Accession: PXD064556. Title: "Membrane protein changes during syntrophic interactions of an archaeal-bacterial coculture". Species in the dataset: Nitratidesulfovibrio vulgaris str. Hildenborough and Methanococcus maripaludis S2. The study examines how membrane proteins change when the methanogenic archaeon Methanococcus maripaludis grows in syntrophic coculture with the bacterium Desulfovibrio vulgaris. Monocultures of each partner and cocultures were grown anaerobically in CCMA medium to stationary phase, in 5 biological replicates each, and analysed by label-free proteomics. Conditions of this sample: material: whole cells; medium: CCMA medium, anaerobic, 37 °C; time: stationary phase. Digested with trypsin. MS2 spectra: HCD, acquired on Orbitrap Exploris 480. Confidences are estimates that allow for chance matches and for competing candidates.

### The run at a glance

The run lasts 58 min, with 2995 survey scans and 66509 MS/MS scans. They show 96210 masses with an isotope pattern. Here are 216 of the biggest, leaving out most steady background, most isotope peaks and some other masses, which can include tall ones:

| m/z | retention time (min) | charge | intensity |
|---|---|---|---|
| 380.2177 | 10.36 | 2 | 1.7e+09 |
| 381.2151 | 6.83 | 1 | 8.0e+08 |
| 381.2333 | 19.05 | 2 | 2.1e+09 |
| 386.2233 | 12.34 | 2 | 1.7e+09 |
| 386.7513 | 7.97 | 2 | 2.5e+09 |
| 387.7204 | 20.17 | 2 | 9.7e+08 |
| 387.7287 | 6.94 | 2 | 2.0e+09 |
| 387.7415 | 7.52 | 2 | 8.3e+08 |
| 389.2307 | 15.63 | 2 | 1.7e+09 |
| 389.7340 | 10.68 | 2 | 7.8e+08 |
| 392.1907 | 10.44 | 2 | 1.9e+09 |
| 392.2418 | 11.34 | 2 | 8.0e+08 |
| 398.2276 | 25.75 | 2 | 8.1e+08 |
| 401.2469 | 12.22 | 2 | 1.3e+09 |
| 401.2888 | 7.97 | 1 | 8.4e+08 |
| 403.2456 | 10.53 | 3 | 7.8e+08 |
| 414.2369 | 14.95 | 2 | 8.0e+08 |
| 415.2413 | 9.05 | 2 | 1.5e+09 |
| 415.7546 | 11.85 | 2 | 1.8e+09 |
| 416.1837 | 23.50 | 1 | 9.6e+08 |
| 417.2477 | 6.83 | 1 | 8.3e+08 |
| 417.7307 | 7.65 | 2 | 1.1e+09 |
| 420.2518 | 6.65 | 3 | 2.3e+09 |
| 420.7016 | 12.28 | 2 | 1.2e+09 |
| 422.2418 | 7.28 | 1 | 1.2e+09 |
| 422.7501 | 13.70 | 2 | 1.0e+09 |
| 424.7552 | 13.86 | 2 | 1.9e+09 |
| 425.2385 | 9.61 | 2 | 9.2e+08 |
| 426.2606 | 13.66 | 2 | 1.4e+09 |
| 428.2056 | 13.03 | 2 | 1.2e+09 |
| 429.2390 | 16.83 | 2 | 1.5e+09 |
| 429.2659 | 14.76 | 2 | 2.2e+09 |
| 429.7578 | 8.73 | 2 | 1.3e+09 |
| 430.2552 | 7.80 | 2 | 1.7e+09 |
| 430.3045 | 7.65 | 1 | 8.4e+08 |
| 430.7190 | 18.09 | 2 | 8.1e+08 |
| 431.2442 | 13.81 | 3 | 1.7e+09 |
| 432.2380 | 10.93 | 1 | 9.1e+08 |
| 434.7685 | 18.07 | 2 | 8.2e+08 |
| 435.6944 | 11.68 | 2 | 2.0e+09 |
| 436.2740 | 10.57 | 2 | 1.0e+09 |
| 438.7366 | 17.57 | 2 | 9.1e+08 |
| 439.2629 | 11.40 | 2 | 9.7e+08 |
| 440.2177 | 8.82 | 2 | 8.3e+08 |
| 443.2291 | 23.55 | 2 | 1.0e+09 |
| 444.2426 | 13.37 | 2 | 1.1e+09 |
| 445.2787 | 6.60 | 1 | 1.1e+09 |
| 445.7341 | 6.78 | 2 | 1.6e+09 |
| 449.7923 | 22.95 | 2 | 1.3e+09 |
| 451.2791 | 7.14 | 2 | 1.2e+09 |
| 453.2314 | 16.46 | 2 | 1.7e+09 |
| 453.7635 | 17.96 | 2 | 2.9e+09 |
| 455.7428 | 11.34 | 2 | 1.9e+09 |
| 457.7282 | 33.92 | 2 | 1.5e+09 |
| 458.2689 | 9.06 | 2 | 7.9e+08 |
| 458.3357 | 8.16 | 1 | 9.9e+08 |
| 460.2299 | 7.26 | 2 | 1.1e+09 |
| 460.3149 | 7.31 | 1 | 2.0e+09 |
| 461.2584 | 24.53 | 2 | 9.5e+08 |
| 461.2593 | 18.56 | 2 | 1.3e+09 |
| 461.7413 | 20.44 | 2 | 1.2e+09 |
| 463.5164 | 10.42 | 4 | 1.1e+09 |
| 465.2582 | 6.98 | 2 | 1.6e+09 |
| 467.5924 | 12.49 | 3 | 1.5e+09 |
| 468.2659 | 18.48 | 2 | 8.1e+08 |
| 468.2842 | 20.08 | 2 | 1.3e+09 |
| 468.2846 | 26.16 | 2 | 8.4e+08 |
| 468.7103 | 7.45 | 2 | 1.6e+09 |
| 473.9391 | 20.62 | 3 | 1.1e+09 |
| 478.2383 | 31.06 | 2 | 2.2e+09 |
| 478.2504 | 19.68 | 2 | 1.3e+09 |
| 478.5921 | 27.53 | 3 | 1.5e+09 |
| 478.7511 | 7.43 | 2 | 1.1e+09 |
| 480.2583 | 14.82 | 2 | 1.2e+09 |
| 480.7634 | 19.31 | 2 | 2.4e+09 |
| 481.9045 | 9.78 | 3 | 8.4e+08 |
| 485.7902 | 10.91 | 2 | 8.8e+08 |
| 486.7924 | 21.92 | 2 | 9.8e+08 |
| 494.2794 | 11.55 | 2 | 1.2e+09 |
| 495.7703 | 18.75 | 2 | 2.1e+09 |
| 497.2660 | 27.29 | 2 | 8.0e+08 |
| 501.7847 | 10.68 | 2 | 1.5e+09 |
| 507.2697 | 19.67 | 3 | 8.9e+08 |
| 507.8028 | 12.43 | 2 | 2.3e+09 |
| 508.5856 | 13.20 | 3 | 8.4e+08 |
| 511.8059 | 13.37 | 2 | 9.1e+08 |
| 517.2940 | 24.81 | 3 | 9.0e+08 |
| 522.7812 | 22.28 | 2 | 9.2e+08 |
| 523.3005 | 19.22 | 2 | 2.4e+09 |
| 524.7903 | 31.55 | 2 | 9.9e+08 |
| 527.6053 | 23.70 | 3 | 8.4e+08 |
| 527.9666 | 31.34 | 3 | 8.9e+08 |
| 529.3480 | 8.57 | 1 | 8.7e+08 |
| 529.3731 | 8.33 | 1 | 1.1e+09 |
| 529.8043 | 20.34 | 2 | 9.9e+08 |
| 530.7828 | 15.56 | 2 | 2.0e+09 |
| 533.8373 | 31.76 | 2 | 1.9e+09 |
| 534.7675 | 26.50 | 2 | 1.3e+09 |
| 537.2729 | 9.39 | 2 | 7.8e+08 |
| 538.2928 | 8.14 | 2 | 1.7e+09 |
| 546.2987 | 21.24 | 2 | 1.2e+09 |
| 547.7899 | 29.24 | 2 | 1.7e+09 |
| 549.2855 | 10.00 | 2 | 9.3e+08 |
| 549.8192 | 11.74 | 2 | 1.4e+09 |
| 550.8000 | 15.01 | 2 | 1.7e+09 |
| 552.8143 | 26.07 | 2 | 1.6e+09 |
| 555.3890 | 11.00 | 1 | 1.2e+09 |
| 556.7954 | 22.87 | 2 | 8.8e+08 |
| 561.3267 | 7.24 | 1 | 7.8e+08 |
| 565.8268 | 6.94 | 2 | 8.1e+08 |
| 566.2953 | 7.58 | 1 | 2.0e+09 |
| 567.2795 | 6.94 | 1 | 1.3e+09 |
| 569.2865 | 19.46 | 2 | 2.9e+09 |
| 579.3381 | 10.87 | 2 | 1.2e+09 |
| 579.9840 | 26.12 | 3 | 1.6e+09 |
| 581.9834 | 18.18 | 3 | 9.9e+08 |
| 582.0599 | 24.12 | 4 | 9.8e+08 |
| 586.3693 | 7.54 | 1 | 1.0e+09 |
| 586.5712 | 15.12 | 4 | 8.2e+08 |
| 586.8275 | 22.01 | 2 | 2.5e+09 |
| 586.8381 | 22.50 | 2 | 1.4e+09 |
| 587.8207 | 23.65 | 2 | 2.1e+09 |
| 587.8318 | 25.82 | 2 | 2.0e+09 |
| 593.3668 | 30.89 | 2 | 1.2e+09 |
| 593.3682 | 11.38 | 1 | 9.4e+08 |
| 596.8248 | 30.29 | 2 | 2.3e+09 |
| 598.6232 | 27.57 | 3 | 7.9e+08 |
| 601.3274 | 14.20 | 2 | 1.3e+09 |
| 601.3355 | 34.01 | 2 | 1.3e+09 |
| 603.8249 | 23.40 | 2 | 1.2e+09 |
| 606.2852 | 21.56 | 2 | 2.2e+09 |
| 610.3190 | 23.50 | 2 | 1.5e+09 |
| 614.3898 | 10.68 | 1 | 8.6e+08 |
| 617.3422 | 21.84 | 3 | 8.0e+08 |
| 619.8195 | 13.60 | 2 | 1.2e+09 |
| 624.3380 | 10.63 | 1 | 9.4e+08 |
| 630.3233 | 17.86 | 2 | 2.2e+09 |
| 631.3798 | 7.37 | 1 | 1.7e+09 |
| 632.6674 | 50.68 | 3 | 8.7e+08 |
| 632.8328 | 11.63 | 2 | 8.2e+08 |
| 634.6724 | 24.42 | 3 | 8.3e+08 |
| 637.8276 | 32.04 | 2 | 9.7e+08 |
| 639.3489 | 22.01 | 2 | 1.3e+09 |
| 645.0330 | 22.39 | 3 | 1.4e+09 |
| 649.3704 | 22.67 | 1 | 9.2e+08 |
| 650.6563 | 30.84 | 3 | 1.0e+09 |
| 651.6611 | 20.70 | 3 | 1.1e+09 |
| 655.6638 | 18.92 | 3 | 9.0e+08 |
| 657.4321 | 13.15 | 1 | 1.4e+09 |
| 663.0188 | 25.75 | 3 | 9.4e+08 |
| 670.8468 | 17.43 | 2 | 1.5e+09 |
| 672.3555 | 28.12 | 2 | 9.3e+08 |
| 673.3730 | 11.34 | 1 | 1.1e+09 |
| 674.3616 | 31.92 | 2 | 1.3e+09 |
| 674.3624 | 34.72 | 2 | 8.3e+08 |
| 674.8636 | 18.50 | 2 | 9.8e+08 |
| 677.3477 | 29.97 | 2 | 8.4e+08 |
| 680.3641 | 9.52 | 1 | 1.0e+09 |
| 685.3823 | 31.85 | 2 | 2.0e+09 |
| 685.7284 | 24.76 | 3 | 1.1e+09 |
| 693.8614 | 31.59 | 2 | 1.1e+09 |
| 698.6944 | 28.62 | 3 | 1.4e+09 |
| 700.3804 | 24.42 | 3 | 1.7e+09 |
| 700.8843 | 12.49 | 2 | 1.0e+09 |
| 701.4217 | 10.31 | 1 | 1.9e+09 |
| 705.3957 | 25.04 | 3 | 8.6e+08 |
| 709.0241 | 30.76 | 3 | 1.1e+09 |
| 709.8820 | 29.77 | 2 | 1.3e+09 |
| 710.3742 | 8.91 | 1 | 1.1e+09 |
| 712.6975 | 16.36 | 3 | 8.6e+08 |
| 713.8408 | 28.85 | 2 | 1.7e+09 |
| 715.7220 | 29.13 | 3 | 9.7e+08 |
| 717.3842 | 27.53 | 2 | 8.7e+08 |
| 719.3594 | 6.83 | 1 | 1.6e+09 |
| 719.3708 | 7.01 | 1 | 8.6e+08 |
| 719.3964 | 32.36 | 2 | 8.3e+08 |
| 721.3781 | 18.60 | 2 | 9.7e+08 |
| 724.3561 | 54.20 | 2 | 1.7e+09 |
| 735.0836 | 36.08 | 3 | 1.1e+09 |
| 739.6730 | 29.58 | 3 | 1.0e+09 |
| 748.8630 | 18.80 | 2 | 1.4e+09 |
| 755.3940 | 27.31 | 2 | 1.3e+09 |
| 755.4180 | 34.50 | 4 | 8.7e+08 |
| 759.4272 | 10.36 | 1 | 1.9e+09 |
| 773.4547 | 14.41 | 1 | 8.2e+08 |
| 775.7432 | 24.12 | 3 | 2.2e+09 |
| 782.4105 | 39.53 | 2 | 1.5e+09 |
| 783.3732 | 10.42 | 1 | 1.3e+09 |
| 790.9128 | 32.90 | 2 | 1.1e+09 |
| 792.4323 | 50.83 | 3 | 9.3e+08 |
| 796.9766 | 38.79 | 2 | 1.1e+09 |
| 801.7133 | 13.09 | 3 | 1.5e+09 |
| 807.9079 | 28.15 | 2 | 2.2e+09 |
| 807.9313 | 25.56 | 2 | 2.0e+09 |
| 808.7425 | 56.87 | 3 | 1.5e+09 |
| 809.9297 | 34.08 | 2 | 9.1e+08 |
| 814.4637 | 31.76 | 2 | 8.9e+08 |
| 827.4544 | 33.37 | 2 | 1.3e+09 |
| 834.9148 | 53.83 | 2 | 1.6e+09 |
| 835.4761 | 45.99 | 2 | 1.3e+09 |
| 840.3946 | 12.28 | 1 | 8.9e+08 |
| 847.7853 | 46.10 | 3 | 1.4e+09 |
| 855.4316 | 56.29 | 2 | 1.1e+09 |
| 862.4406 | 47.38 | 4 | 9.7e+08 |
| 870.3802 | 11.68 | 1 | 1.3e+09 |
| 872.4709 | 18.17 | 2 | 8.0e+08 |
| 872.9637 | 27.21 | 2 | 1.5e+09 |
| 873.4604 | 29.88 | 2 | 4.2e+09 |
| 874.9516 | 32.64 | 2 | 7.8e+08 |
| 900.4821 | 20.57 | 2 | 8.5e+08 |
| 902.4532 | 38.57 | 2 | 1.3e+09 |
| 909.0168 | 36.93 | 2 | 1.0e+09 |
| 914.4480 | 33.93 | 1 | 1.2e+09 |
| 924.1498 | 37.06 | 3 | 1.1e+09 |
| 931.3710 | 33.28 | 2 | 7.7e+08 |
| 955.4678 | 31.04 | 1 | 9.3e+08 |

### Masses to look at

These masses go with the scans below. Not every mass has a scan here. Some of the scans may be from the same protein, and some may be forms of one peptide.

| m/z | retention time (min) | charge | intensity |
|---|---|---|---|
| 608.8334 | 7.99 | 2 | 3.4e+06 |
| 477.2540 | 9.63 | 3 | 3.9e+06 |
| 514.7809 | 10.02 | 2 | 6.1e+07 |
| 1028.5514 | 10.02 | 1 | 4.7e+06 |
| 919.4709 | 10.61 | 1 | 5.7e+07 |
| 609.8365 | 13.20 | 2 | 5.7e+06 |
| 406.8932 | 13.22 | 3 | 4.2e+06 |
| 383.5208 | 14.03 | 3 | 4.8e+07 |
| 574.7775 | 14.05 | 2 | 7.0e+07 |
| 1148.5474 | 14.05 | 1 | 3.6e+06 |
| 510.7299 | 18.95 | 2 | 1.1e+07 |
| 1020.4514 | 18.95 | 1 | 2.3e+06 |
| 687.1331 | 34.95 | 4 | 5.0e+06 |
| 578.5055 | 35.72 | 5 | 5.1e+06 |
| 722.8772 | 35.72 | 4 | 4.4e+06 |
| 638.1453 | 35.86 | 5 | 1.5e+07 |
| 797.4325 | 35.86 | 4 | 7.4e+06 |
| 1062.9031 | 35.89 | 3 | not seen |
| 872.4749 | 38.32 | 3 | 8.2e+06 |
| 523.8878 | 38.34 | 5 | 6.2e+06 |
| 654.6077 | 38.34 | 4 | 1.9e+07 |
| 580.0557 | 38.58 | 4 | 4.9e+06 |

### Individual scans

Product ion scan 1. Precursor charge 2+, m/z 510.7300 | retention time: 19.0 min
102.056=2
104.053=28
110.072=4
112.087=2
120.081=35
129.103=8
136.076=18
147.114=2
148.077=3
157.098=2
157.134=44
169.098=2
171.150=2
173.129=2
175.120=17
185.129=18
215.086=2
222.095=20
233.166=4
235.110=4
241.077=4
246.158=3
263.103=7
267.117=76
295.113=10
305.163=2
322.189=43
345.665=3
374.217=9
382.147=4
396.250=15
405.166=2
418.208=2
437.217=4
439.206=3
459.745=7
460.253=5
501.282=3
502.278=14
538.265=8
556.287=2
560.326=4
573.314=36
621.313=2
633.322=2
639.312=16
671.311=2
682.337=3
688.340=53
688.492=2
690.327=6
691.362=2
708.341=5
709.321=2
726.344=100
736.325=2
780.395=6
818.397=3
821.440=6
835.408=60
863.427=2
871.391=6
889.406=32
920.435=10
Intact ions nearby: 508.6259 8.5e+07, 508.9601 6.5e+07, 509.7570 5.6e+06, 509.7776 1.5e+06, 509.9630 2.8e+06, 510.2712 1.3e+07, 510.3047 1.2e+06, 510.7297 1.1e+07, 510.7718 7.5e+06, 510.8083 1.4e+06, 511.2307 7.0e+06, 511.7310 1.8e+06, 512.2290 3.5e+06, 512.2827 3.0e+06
Fragment annotation: y1 (175.120); y2 (322.189); y3 (437.217); y4 (538.265); y5 (639.312); y6 (726.344); y7 (889.406); b2 (295.113); b3 (382.147); y2-NH3 (305.163); y6-H2O (708.341); y6-NH3 (709.321); y7-H2O (871.391); a2 (267.117); internal DF-CO (235.110); internal DF (263.103); internal STTD (405.166); imm. M (104.053); imm. R-NH3 (112.087); imm. F (120.081); imm. Y (136.076)
Best hit: MYSTTDFR (99%)
From: Elongation factor P (efp, Q72BH0, Nitratidesulfovibrio vulgaris)
Apparently also in the isolation window: ALFDAQQAR (2+, m/z 510.27): b2 (185.129); y2 (246.158); y3 (374.217); y4 (502.278); y5 (573.314); y6 (688.340); y7 (835.408)

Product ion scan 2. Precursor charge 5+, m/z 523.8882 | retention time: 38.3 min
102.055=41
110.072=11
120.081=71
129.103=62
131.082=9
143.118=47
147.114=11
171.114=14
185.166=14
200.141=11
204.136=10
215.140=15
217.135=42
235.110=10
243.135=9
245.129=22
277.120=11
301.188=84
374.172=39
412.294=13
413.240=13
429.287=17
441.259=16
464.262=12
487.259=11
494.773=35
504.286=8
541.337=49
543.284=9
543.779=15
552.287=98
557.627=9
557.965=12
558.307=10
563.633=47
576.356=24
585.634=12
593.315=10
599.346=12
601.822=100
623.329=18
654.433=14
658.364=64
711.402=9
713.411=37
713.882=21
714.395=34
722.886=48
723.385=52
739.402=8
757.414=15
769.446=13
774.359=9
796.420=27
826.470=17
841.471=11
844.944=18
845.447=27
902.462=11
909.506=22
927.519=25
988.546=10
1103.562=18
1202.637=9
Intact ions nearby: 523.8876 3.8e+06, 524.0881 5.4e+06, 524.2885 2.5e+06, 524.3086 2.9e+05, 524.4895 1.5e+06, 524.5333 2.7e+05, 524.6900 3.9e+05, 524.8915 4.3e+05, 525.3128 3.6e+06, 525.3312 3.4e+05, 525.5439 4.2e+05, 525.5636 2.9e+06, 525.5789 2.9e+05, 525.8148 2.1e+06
Fragment annotation: y1 (147.114); y2 (204.136); y3 (301.188); y4 (429.287); y5 (576.356); y6 (713.411); y7 (841.471); y8 (988.546); y8++ (494.773); y9 (1103.562); y9++ (552.287); y10 (1202.637); y10++ (601.822); y11++ (658.364); y12++ (722.886); y13++ (796.420); y14++ (844.944); y14+++ (563.633); b2 (171.114); b4 (412.294); b5 (541.337); b7 (769.446); b8 (826.470); b9 (927.519); b9++ (464.262); y1-H2O (129.103); y9-H2O++ (543.284); y9-NH3++ (543.779); y12-H2O++ (713.882); b9-H2O (909.506); a2 (143.118); internal IE-CO (215.140); internal PF-CO (217.135); internal IE (243.135); internal PF (245.129); internal FE (277.120); internal PFE (374.172); internal PFEI (487.259); imm. E (102.055); imm. H (110.072); imm. F (120.081); y12++ 13C (723.385); y14++ 13C (845.447)
Best hit: GLKIELDGTPFEIVDFQHFKPGK (99%)
From: Elongation factor P (efp, Q72BH0, Nitratidesulfovibrio vulgaris)

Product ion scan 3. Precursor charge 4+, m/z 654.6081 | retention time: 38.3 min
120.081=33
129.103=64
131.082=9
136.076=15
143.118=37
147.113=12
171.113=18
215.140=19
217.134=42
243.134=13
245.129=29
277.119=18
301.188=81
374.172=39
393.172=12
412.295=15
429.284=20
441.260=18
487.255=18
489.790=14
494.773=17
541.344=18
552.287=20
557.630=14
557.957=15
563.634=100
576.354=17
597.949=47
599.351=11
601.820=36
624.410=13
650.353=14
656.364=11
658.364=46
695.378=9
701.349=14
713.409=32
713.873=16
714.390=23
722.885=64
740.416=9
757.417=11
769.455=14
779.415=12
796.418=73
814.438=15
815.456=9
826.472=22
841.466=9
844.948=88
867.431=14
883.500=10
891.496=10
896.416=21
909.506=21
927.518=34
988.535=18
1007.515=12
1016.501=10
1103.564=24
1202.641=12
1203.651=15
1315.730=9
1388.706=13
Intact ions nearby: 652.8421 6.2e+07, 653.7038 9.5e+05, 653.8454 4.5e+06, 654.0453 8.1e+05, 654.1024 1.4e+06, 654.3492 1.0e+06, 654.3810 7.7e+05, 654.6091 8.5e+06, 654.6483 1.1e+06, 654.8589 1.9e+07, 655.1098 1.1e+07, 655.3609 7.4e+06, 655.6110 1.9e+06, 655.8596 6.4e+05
Same neutral mass as scan 2, in a different charge state and at about the same time. The peaks in common include that scan's y9++, y10, y10++, y11++, y12++, y13++, y14++ and y14+++.
Fragment annotation: y1 (147.113); y3 (301.188); y4 (429.284); y5 (576.354); y6 (713.409); y7 (841.466); y8 (988.535); y8++ (494.773); y9 (1103.564); y9++ (552.287); y10 (1202.641); y10++ (601.820); y11 (1315.730); y11++ (658.364); y12++ (722.885); y13++ (796.418); y14++ (844.948); y14+++ (563.634); b2 (171.113); b4 (412.295); b5 (541.344); b7 (769.455); b8 (826.472); b9 (927.518); b15++ (814.438); y1-H2O (129.103); y12-H2O++ (713.873); b9-H2O (909.506); a2 (143.118); precursor-NH3++++ (650.353); internal IE-CO (215.140); internal PF-CO (217.134); internal IE (243.134); internal PF (245.129); internal FE (277.119); internal PFE (374.172); internal PFEI (487.255); internal PFEIVD (701.349); imm. F (120.081); y10 13C (1203.651)
Best hit: GLKIELDGTPFEIVDFQHFKPGK (99%)
From: Elongation factor P (efp, Q72BH0, Nitratidesulfovibrio vulgaris)

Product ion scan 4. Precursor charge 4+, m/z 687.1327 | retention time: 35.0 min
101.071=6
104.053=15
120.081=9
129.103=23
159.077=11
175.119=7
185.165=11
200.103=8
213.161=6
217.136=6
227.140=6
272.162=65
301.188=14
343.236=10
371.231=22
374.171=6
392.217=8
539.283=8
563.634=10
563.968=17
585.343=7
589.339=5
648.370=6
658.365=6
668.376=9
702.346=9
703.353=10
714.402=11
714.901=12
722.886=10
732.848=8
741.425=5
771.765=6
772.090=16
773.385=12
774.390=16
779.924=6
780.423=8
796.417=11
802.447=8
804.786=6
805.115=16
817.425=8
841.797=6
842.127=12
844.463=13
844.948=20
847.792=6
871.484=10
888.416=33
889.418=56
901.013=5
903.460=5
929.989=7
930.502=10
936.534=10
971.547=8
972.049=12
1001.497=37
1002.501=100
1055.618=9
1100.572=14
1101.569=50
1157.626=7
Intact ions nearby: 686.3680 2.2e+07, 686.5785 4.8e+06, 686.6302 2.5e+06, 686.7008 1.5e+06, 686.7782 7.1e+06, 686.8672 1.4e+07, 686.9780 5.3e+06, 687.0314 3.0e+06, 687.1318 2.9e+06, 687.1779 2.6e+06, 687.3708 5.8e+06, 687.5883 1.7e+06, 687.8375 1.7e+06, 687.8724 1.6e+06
Fragment annotation: y3 (301.188); y11++ (658.365); y12++ (722.886); y13++ (796.417); y14++ (844.948); y14+++ (563.634); b10 (1055.618); y1-H2O (129.103); imm. Q (101.071); imm. F (120.081); y14+++ 13C (563.968)
Best hit: KGLKIELDGTPFEIVDFQHFKPGK picked at isotope +2 (60%)
From: Elongation factor P (efp, Q72BH0, Nitratidesulfovibrio vulgaris), if the peptide is right

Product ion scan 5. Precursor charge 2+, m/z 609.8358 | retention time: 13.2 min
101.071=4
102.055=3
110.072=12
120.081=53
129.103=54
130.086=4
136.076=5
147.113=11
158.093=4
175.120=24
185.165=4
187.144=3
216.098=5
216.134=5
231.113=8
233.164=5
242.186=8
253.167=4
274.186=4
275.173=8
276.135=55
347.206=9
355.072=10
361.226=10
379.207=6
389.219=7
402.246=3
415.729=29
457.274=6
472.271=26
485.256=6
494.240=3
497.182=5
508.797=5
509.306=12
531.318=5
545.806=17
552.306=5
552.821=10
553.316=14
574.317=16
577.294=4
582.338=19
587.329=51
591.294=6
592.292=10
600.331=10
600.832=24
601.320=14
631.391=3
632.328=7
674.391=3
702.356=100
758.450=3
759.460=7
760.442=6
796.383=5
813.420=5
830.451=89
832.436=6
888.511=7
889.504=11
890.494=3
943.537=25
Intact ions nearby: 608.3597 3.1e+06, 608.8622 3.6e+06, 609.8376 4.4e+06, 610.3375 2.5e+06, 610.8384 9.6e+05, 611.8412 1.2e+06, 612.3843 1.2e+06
Fragment annotation: y1 (175.120); y2 (274.186); y3 (402.246); y5 (587.329); y6 (702.356); y7 (830.451); y7++ (415.729); y8 (943.537); y8++ (472.271); y9++ (545.806); y10++ (574.317); b3 (276.135); b4 (389.219); y1-NH3 (158.093); y7-NH3 (813.420); a2 (101.071); a4 (361.226); precursor-H2O++ (600.832); precursor-NH3++ (601.320); internal LK (242.186); imm. F (120.081)
Best hit: AGFLKDGQQVR (99%)
From: Elongation factor P (efp, Q72BH0, Nitratidesulfovibrio vulgaris)

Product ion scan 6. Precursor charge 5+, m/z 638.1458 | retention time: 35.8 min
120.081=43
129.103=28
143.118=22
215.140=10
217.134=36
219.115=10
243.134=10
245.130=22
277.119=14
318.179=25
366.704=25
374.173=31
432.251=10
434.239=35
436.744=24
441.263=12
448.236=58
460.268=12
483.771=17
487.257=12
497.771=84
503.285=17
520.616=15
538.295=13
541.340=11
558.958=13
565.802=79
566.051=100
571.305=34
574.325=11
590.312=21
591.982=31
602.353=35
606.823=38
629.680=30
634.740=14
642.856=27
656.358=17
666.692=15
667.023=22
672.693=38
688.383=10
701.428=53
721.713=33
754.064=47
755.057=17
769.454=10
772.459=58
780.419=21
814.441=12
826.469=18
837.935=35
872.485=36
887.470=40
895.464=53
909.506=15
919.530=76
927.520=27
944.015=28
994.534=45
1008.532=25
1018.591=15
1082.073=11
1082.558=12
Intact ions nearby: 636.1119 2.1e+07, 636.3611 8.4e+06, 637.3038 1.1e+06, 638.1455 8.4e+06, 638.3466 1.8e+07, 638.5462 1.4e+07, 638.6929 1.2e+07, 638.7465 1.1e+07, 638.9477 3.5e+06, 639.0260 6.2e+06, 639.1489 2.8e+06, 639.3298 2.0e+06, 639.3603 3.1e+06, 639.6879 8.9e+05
Compared with scan 2, this peptide measures about 571.29 Da heavier. Shared peaks include scan 2's b5, b7, b8 and b9. Moved by the same mass, divided by the ion's charge: that scan's y3 to 872.485 (y9 here), y8++ to 780.419 (y14++ here), y9++ to 837.935 (y15++ here), y10++ to 887.470 (y16++ here), y11++ to 944.015 (y17++ here).
Fragment annotation: y6 (590.312); y9 (872.485); y9++ (436.744); y11++ (574.325); y12++ (642.856); y14++ (780.419); y14+++ (520.616); y15++ (837.935); y15+++ (558.958); y16++ (887.470); y16+++ (591.982); y17++ (944.015); y17+++ (629.680); y18++ (1008.532); y18+++ (672.693); y19++ (1082.073); y19+++ (721.713); y20+++ (754.064); b5 (541.340); b7 (769.454); b8 (826.469); b9 (927.520); b15++ (814.441); b9-H2O (909.506); a2 (143.118); precursor-NH3^5 (634.740); internal IE-CO (215.140); internal PF-CO (217.134); internal IE (243.134); internal PF (245.130); internal FE (277.119); internal PFE (374.173); internal PFEI (487.257); imm. F (120.081)
Best hit: GLKIELDGTPFEIVDFQHFKPGKGGAMVR (99%)
From: Elongation factor P (efp, Q72BH0, Nitratidesulfovibrio vulgaris)

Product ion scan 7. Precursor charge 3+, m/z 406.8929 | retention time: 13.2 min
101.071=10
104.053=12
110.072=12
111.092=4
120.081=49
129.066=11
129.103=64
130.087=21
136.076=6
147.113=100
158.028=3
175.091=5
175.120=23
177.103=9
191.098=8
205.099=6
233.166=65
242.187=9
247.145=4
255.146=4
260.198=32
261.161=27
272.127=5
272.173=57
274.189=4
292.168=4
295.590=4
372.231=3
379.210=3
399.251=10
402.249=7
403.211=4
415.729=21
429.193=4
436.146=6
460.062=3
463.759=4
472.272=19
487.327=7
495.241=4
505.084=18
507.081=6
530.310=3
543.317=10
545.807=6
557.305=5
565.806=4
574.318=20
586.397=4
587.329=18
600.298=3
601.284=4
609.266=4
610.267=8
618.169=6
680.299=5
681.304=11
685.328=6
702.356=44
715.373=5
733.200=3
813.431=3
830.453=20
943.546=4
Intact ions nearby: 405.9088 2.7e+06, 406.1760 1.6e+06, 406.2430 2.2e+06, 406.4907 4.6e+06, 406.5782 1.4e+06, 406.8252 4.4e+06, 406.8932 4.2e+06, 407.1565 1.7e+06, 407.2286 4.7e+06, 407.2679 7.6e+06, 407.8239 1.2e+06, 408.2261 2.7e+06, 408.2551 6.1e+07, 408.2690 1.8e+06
The same neutral mass as scan 5, in a different charge state and at about the same time. Shared peaks include that scan's y5, y6, y7, y7++, y8, y8++, y9++ and y10++.
Fragment annotation: y1 (175.120); y2 (274.189); y3 (402.249); y4 (530.310); y5 (587.329); y6 (702.356); y7 (830.453); y7++ (415.729); y8 (943.546); y8++ (472.272); y9++ (545.807); y10++ (574.318); b2 (129.066); y6-NH3 (685.328); y7-NH3 (813.431); y8-NH3++ (463.759); y10-NH3++ (565.806); a2 (101.071); imm. F (120.081)
Best hit: AGFLKDGQQVR (99%)
From: Elongation factor P (efp, Q72BH0, Nitratidesulfovibrio vulgaris)

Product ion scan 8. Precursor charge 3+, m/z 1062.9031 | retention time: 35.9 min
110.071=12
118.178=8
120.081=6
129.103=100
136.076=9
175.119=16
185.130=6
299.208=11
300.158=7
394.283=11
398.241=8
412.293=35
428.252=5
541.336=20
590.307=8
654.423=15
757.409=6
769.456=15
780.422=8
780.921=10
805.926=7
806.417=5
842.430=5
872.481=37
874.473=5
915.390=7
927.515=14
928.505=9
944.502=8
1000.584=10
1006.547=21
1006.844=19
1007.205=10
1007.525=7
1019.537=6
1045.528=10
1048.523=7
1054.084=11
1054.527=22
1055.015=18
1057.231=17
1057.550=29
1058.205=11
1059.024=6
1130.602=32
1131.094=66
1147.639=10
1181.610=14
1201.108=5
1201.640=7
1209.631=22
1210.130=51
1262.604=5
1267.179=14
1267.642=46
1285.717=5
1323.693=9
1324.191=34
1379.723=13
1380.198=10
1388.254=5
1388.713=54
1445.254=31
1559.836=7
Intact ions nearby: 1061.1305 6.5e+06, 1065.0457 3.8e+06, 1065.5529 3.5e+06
The same neutral mass as scan 6, at another charge and at about the same time. Recurring here: that scan's b5, b7, b9, y6, y9 and y14++.
Fragment annotation: y1 (175.119); y6 (590.307); y9 (872.481); y10 (1000.584); y11 (1147.639); y14 (1559.836); y14++ (780.422); y20++ (1130.602); y22++ (1209.631); y24++ (1323.693); b3 (299.208); b4 (412.293); b5 (541.336); b6 (654.423); b7 (769.456); b9 (927.515); y22-NH3++ (1201.108); b4-H2O (394.283); b10-H2O (1006.547); b15-NH3++ (805.926); precursor-NH3+++ (1057.231); imm. H (110.071); imm. F (120.081); y14++ 13C (780.921); y20++ 13C (1131.094); y22++ 13C (1210.130)
Best hit: GLKIELDGTPFEIVDFQHFKPGKGGAMVR (90%)
From: Elongation factor P (efp, Q72BH0, Nitratidesulfovibrio vulgaris)

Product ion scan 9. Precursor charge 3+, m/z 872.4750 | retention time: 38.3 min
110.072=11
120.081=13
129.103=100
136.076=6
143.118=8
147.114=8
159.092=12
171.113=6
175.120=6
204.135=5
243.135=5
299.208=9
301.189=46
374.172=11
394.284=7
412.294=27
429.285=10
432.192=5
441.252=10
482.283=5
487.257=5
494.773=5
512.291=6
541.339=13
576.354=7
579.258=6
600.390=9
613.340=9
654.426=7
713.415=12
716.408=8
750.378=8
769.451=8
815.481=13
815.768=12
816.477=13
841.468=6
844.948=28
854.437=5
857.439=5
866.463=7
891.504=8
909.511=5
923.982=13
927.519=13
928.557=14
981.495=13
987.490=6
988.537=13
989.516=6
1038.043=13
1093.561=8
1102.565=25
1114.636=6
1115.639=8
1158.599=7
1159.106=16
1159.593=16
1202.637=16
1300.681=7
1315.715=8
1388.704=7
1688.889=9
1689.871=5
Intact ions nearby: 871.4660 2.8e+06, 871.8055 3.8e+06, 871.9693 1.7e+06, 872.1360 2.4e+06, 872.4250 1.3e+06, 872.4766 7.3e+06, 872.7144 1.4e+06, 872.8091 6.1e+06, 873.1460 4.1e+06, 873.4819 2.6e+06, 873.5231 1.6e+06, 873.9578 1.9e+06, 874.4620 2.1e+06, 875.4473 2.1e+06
Same neutral mass as scan 3, in a different charge state and at about the same time. The peaks in common include scan 3's y5, y6, y7, y8, y8++, y10, y11 and y14++.
Fragment annotation: y1 (147.114); y2 (204.135); y3 (301.189); y4 (429.285); y5 (576.354); y6 (713.415); y7 (841.468); y8 (988.537); y8++ (494.773); y10 (1202.637); y11 (1315.715); y14 (1688.889); y14++ (844.948); y16++ (923.982); y17++ (981.495); y18++ (1038.043); y19++ (1102.565); y20++ (1159.106); y21+++ (815.768); b2 (171.113); b3 (299.208); b4 (412.294); b5 (541.339); b6 (654.426); b7 (769.451); b9 (927.519); b12 (1300.681); y1-H2O (129.103); y19-H2O++ (1093.561); b4-H2O (394.284); b9-H2O (909.511); a2 (143.118); precursor-H2O+++ (866.463); internal IE (243.135); internal PFE (374.172); internal PFEI (487.257); imm. H (110.072); imm. F (120.081)
Best hit: GLKIELDGTPFEIVDFQHFKPGK (99%)
From: Elongation factor P (efp, Q72BH0, Nitratidesulfovibrio vulgaris)

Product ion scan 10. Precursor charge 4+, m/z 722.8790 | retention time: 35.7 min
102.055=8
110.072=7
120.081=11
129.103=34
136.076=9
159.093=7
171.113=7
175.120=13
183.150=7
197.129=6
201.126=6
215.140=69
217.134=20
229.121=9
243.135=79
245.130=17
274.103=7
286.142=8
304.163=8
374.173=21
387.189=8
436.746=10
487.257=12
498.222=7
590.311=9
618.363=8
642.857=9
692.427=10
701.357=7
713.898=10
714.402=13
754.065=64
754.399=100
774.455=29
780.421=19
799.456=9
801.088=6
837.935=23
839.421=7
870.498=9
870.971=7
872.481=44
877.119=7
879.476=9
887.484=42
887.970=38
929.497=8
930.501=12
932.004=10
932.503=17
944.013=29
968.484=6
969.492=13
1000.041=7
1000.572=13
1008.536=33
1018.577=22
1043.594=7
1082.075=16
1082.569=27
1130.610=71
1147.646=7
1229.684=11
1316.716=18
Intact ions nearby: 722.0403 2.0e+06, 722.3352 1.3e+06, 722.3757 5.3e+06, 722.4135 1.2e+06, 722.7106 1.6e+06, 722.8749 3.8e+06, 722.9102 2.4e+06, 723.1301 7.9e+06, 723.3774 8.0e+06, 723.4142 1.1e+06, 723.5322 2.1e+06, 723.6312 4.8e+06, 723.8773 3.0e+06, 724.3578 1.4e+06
Against scan 8, the neutral mass is about 298.20 Da lighter. Recurring here: scan 8's y1, y6, y9, y10, y11 and y14++. Shifted by that mass: that scan's b5 to 243.135 (b2 here).
Fragment annotation: y1 (175.120); y6 (590.311); y9 (872.481); y9++ (436.746); y10 (1000.572); y11 (1147.646); y12++ (642.857); y14++ (780.421); y15++ (837.935); y17++ (944.013); y18++ (1008.536); y19++ (1082.075); y20+++ (754.065); b2 (243.135); a2 (215.140); internal LD-CO (201.126); internal PF-CO (217.134); internal LD (229.121); internal PF (245.130); internal DGT (274.103); internal LDG (286.142); internal PFE (374.173); internal LDGT (387.189); internal PFEI (487.257); internal PFEIVD (701.357); imm. E (102.055); imm. H (110.072); imm. F (120.081); y20+++ 13C (754.399); y19++ 13C (1082.569)
Best hit: IELDGTPFEIVDFQHFKPGKGGAMVR (99%)
From: Elongation factor P (efp, Q72BH0, Nitratidesulfovibrio vulgaris)

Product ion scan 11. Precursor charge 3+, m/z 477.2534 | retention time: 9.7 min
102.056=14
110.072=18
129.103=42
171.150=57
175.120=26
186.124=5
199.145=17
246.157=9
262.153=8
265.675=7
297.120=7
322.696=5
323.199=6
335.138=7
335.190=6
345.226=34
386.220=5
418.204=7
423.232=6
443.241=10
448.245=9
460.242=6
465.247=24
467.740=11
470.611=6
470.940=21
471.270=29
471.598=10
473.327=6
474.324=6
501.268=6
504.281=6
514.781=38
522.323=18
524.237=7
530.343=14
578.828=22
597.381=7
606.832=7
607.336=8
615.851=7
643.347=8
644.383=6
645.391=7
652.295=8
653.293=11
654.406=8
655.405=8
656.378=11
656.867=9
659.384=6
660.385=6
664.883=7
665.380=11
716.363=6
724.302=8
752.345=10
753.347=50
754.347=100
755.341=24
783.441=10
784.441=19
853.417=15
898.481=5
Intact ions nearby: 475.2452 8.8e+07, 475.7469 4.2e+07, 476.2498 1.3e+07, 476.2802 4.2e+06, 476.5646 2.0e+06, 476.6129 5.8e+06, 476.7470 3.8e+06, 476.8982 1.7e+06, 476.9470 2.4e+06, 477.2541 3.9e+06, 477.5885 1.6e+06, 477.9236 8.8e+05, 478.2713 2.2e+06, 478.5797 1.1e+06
Fragment annotation: y1 (175.120); y2 (262.153); y4 (504.281); y6 (716.363); y8++ (465.247); y9++ (514.781); y10++ (578.828); y10+++ (386.220); y11++ (643.347); y12+++ (448.245); b5 (501.268); imm. E (102.056)
Best hit: SGEKVGRPDLESR (99%)
From: Elongation factor P (efp, Q72BH0, Nitratidesulfovibrio vulgaris)
Apparently also in the isolation window: VVRLEGENGKVAR (3+, m/z 476.28): b2 (199.145); y2 (246.157); y3 (345.226); y5 (530.343); y6 (644.383); b7 (783.441)

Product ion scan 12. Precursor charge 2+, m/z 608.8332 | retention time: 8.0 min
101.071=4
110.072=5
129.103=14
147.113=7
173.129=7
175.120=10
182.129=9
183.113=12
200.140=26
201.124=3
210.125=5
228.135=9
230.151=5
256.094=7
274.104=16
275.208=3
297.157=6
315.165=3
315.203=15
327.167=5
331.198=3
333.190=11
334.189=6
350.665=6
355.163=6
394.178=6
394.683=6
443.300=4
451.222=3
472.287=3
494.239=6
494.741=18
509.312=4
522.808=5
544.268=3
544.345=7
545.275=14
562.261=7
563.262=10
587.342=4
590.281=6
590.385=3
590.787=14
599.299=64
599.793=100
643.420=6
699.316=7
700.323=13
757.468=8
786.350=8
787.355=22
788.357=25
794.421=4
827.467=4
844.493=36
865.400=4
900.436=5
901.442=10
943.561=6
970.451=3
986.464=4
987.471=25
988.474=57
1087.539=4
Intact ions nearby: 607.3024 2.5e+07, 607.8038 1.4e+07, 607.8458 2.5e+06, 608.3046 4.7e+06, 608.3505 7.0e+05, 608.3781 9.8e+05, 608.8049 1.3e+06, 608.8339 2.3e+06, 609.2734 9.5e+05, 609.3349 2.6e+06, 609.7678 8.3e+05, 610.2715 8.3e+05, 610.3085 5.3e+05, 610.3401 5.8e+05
Fragment annotation: y1 (147.113); y3 (315.203); y4 (443.300); y5 (544.345); y6 (643.420); y8 (844.493); y9 (943.561); y9++ (472.287); y10++ (522.808); b3 (274.104); y1-H2O (129.103); y2-H2O (200.140); y2-NH3 (201.124); y8-NH3 (827.467); b3-H2O (256.094); b4-H2O (355.163)
Best hit: GDTVSNVTKPAK (99%)
From: Elongation factor P (efp, Q72BH0, Nitratidesulfovibrio vulgaris)
Apparently also in the isolation window: QVSLSHNDSAR (2+, m/z 607.31): y1 (175.120); b2 (228.135); b3 (315.165); y3 (333.190); y5 (562.261); y6 (699.316); y7 (786.350); y9 (986.464)

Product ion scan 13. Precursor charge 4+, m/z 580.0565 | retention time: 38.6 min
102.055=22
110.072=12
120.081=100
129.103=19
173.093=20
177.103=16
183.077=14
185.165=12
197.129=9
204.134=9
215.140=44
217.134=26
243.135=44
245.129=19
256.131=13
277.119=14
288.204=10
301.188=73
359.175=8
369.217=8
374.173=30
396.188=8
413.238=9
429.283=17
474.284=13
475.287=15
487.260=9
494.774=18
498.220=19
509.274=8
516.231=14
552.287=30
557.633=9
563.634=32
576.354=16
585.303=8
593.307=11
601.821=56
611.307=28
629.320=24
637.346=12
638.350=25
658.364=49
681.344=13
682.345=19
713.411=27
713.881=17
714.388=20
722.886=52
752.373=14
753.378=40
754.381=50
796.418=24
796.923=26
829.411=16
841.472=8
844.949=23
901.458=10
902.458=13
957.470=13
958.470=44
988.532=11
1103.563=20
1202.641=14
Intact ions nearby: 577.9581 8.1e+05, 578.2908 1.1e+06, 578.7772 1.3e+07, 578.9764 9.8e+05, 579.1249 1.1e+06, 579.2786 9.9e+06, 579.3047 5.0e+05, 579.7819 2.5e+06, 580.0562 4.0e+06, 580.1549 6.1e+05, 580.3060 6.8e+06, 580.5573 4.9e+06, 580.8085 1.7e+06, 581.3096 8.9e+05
Relative to scan 9, the neutral mass is about 298.21 Da lighter. Shared peaks include that scan's y4, y5, y6, y7, y8, y8++, y10 and y14++. Shifted by that mass: scan 9's b5 to 243.135 (b2 here), b9 to 629.320 (b6 here).
Fragment annotation: y2 (204.134); y3 (301.188); y4 (429.283); y5 (576.354); y6 (713.411); y7 (841.472); y8 (988.532); y8++ (494.774); y9 (1103.563); y9++ (552.287); y10 (1202.641); y10++ (601.821); y11++ (658.364); y12++ (722.886); y13++ (796.418); y14++ (844.949); y14+++ (563.634); b2 (243.135); b6 (629.320); y1-H2O (129.103); y10-NH3++ (593.307); y12-H2O++ (713.881); b6-H2O (611.307); a2 (215.140); internal PF-CO (217.134); internal PF (245.129); internal GTP (256.131); internal FE (277.119); internal PFE (374.173); internal PFEI (487.260); imm. E (102.055); imm. H (110.072); imm. F (120.081); y12-H2O++ 13C (714.388); y13++ 13C (796.923)
Best hit: IELDGTPFEIVDFQHFKPGK (99%)
From: Elongation factor P (efp, Q72BH0, Nitratidesulfovibrio vulgaris)

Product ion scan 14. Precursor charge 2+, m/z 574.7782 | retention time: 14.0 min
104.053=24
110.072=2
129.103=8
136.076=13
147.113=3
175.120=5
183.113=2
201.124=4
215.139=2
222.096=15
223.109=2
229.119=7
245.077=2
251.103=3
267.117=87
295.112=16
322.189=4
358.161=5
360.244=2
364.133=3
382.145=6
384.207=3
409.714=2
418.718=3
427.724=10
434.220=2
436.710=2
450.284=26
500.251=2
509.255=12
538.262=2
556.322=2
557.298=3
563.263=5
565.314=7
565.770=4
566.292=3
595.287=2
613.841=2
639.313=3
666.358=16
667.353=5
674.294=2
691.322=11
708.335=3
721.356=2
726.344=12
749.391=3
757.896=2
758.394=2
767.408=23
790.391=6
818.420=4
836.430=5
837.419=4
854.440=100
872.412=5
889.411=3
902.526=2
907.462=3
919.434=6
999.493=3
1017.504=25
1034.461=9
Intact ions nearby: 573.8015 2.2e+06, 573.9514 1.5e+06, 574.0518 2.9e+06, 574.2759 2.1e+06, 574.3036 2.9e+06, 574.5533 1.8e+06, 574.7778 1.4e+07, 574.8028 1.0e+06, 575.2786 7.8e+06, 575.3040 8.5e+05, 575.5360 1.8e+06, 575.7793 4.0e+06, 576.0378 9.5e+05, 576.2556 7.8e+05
Compared with scan 1, this peptide measures about 128.10 Da heavier. Shared peaks include that scan's b2 and b3. Shifted by that mass: that scan's y2 to 450.284 (y3 here), y3 to 565.314 (y4 here), y4 to 666.358 (y5 here), y5 to 767.408 (y6 here), y6 to 854.440 (y7 here).
Fragment annotation: y1 (147.113); y3 (450.284); y4 (565.314); y5 (666.358); y6 (767.408); y6++ (384.207); y7 (854.440); y7++ (427.724); y8 (1017.504); y8++ (509.255); b2 (295.112); b3 (382.145); y1-H2O (129.103); y6-H2O (749.391); y7-H2O (836.430); y7-NH3 (837.419); y7-H2O++ (418.718); y8-H2O (999.493); y8-H2O++ (500.251); b3-H2O (364.133); a2 (267.117); precursor-H2O++ (565.770); internal YS-CO (223.109); internal YS (251.103); imm. M (104.053); imm. Y (136.076)
Best hit: MYSTTDFRK (99%)
From: Elongation factor P (efp, Q72BH0, Nitratidesulfovibrio vulgaris)

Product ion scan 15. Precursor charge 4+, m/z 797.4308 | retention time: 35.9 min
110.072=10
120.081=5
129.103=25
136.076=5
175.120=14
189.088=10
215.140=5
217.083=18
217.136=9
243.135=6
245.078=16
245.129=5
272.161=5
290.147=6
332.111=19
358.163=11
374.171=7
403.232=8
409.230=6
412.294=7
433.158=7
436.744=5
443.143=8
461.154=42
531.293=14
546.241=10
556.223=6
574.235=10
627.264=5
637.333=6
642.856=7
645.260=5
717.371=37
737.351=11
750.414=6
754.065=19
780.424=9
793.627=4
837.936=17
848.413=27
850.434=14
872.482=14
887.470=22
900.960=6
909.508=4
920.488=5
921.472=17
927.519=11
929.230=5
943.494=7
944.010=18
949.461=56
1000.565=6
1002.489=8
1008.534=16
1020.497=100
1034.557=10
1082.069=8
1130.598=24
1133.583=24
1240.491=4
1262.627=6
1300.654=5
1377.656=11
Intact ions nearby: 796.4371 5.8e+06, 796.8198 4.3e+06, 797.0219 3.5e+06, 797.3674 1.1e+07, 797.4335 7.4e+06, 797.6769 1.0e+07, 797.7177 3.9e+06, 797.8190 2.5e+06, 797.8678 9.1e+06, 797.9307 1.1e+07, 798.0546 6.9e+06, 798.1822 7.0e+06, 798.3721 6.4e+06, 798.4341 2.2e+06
The same neutral mass as scan 6, at another charge and at about the same time. The peaks in common include that scan's y12++, y14++, y15++, y16++, y17++, y18++, y19++ and y20+++.
Fragment annotation: y1 (175.120); y9 (872.482); y9++ (436.744); y12++ (642.856); y14++ (780.424); y15++ (837.936); y16++ (887.470); y17++ (944.010); y18++ (1008.534); y19++ (1082.069); y20++ (1130.598); y20+++ (754.065); b4 (412.294); b9 (927.519); b9-H2O (909.508); b17-NH3++ (943.494); internal ELD (358.163); internal PFE (374.171); imm. H (110.072); imm. F (120.081)
Best hit: GLKIELDGTPFEIVDFQHFKPGKGGAMVR (90%)
From: Elongation factor P (efp, Q72BH0, Nitratidesulfovibrio vulgaris)
Apparently also in the isolation window: SEDEIATMWQLDR (2+, m/z 797.37): b2 (217.083); y2 (290.147); b3 (332.111); y3 (403.232); b4 (461.154); y4 (531.293); b5 (574.235); y5 (717.371); y6 (848.413); y7 (949.461); y8 (1020.497); y9 (1133.583); y10 (1262.627); y11 (1377.656)

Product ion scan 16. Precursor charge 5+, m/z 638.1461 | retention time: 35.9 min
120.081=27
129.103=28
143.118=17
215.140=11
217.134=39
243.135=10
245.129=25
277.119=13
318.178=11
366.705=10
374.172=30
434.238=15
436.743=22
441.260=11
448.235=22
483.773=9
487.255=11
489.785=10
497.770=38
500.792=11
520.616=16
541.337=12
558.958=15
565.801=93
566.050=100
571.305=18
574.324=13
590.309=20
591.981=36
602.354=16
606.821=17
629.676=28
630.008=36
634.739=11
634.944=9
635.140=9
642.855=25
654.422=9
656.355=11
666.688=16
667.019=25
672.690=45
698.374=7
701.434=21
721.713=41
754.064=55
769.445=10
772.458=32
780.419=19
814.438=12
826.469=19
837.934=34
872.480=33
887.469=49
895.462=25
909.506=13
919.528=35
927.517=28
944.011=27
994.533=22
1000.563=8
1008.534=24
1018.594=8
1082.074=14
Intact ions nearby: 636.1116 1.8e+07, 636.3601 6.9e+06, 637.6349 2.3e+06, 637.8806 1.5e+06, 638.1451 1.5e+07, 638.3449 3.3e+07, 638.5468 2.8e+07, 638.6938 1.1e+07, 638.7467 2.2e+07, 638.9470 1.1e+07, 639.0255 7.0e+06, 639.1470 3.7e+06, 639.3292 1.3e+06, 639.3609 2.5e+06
Same neutral mass as scan 15, in a different charge state and at about the same time. Recurring here: scan 15's y12++, y14++, y15++, y16++, y17++, y18++, y19++ and y20+++.
Fragment annotation: y6 (590.309); y9 (872.480); y9++ (436.743); y10++ (500.792); y11++ (574.324); y12++ (642.855); y14++ (780.419); y14+++ (520.616); y15++ (837.934); y15+++ (558.958); y16++ (887.469); y16+++ (591.981); y17++ (944.011); y17+++ (629.676); y18++ (1008.534); y18+++ (672.690); y19++ (1082.074); y19+++ (721.713); y20+++ (754.064); b5 (541.337); b6 (654.422); b7 (769.445); b8 (826.469); b9 (927.517); b15++ (814.438); b9-H2O (909.506); a2 (143.118); precursor-NH3^5 (634.739); internal IE-CO (215.140); internal PF-CO (217.134); internal IE (243.135); internal PF (245.129); internal FE (277.119); internal PFE (374.172); internal PFEI (487.255); imm. F (120.081); y17+++ 13C (630.008); precursor-NH3^5 13C (634.944); precursor-NH3^5 13C2 (635.140)
Best hit: GLKIELDGTPFEIVDFQHFKPGKGGAMVR (99%)
From: Elongation factor P (efp, Q72BH0, Nitratidesulfovibrio vulgaris)

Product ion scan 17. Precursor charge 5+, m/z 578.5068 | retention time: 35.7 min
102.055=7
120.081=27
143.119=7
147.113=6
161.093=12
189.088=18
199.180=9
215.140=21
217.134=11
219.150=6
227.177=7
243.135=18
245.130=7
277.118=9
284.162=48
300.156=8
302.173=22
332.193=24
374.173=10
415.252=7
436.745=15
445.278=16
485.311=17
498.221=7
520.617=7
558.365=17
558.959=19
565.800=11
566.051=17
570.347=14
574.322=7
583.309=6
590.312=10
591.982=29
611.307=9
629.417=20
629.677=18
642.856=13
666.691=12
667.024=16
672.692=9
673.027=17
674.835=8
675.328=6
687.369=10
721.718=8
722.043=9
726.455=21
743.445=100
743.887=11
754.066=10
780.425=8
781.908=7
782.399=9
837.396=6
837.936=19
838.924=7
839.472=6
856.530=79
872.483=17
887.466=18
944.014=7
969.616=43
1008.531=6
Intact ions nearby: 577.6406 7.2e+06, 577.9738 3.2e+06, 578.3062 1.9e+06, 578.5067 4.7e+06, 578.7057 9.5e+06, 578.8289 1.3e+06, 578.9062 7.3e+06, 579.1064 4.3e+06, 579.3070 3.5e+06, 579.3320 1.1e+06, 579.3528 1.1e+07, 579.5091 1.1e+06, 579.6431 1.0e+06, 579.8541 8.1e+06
The same neutral mass as scan 10, in a different charge state and at about the same time. Shared peaks include that scan's y9, y9++, y12++, y14++, y15++, y17++, y18++ and y20+++.
Fragment annotation: y6 (590.312); y9 (872.483); y9++ (436.745); y11++ (574.322); y12++ (642.856); y14++ (780.425); y14+++ (520.617); y15++ (837.936); y15+++ (558.959); y16++ (887.466); y16+++ (591.982); y17++ (944.014); y17+++ (629.677); y18++ (1008.531); y18+++ (672.692); y19+++ (721.718); y20+++ (754.066); b2 (243.135); b6-H2O (611.307); a2 (215.140); internal PFE (374.173); imm. E (102.055); imm. F (120.081); y18+++ 13C (673.027)
Best hit: IELDGTPFEIVDFQHFKPGKGGAMVR (90%)
From: Elongation factor P (efp, Q72BH0, Nitratidesulfovibrio vulgaris)
Apparently also in the isolation window: STLLNALIGQK (2+, m/z 579.35): y1 (147.113); b2 (189.088); b3 (302.173); y3 (332.193); y4 (445.278); y5 (558.365); y7 (743.445); y8 (856.530); y9 (969.616)

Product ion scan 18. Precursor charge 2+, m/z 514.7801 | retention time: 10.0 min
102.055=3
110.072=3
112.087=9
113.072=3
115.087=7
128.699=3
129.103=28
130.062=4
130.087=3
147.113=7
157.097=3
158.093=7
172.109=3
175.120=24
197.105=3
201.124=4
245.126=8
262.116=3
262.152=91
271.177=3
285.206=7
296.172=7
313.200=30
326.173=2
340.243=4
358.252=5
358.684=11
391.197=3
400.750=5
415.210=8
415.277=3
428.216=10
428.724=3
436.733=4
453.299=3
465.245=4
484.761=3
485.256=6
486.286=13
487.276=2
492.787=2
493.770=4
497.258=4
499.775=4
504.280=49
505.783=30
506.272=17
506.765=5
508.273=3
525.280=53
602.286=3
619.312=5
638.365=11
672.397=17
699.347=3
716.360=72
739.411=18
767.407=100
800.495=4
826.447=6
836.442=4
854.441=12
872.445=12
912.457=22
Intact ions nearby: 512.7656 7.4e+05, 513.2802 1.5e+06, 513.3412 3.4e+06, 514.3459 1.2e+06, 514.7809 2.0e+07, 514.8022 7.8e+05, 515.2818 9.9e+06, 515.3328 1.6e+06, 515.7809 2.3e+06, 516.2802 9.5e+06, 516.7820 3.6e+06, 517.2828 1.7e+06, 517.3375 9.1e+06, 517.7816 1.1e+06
Compared with scan 11, the neutral mass is about 401.19 Da lighter. Shared peaks include scan 11's y1, y2, y4, y6 and y8++.
Fragment annotation: y1 (175.120); y2 (262.152); y3 (391.197); y4 (504.280); y5 (619.312); y6 (716.360); y6++ (358.684); y7++ (436.733); y8++ (465.245); b2 (157.097); b3 (313.200); b5 (525.280); b6 (638.365); b7 (767.407); b8 (854.441); y1-NH3 (158.093); y2-NH3 (245.126); y5-NH3 (602.286); y8-NH3 (912.457); b3-NH3 (296.172); a2 (129.103); a3 (285.206); a7 (739.411); a8 (826.447); internal PDL (326.173); imm. E (102.055); imm. R-NH3 (112.087)
Best hit: VGRPDLESR (99%)
From: Elongation factor P (efp, Q72BH0, Nitratidesulfovibrio vulgaris)

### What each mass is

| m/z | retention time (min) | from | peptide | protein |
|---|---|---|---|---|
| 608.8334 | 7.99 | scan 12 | GDTVSNVTKPAK | efp |
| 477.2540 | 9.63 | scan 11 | SGEKVGRPDLESR | efp |
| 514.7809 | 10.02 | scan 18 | VGRPDLESR | efp |
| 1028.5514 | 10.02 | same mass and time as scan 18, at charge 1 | VGRPDLESR | efp |
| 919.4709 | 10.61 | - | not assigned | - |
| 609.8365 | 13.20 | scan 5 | AGFLKDGQQVR | efp |
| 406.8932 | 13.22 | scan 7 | AGFLKDGQQVR | efp |
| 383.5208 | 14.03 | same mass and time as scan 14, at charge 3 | MYSTTDFRK | efp |
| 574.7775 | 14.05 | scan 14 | MYSTTDFRK | efp |
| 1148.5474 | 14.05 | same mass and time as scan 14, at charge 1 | MYSTTDFRK | efp |
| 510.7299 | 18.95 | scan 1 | MYSTTDFR | efp |
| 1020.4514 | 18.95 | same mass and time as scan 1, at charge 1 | MYSTTDFR | efp |
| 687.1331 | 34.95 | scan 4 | KGLKIELDGTPFEIVDFQHFKPGK picked at isotope +2 (uncertain) | efp, if the peptide is right |
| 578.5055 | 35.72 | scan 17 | IELDGTPFEIVDFQHFKPGKGGAMVR | efp |
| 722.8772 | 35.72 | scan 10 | IELDGTPFEIVDFQHFKPGKGGAMVR | efp |
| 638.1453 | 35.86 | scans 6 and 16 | GLKIELDGTPFEIVDFQHFKPGKGGAMVR | efp |
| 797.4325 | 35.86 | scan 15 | GLKIELDGTPFEIVDFQHFKPGKGGAMVR | efp |
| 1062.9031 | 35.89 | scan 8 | GLKIELDGTPFEIVDFQHFKPGKGGAMVR | efp |
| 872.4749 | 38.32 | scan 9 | GLKIELDGTPFEIVDFQHFKPGK | efp |
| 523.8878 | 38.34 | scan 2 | GLKIELDGTPFEIVDFQHFKPGK | efp |
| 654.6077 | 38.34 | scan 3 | GLKIELDGTPFEIVDFQHFKPGK | efp |
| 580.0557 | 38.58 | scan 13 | IELDGTPFEIVDFQHFKPGK | efp |

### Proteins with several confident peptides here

- Scans 1, 2, 3, 5, 6, 7, 8, 9, 10, 11, 12, 13, 14, 15, 16, 17 and 18: 10 peptides of Elongation factor P (efp, Q72BH0, Nitratidesulfovibrio vulgaris). These scans cover residues 1-38, 56-68, 102-112 and 142-153 of its 185 residues. Scan 4 may belong here too.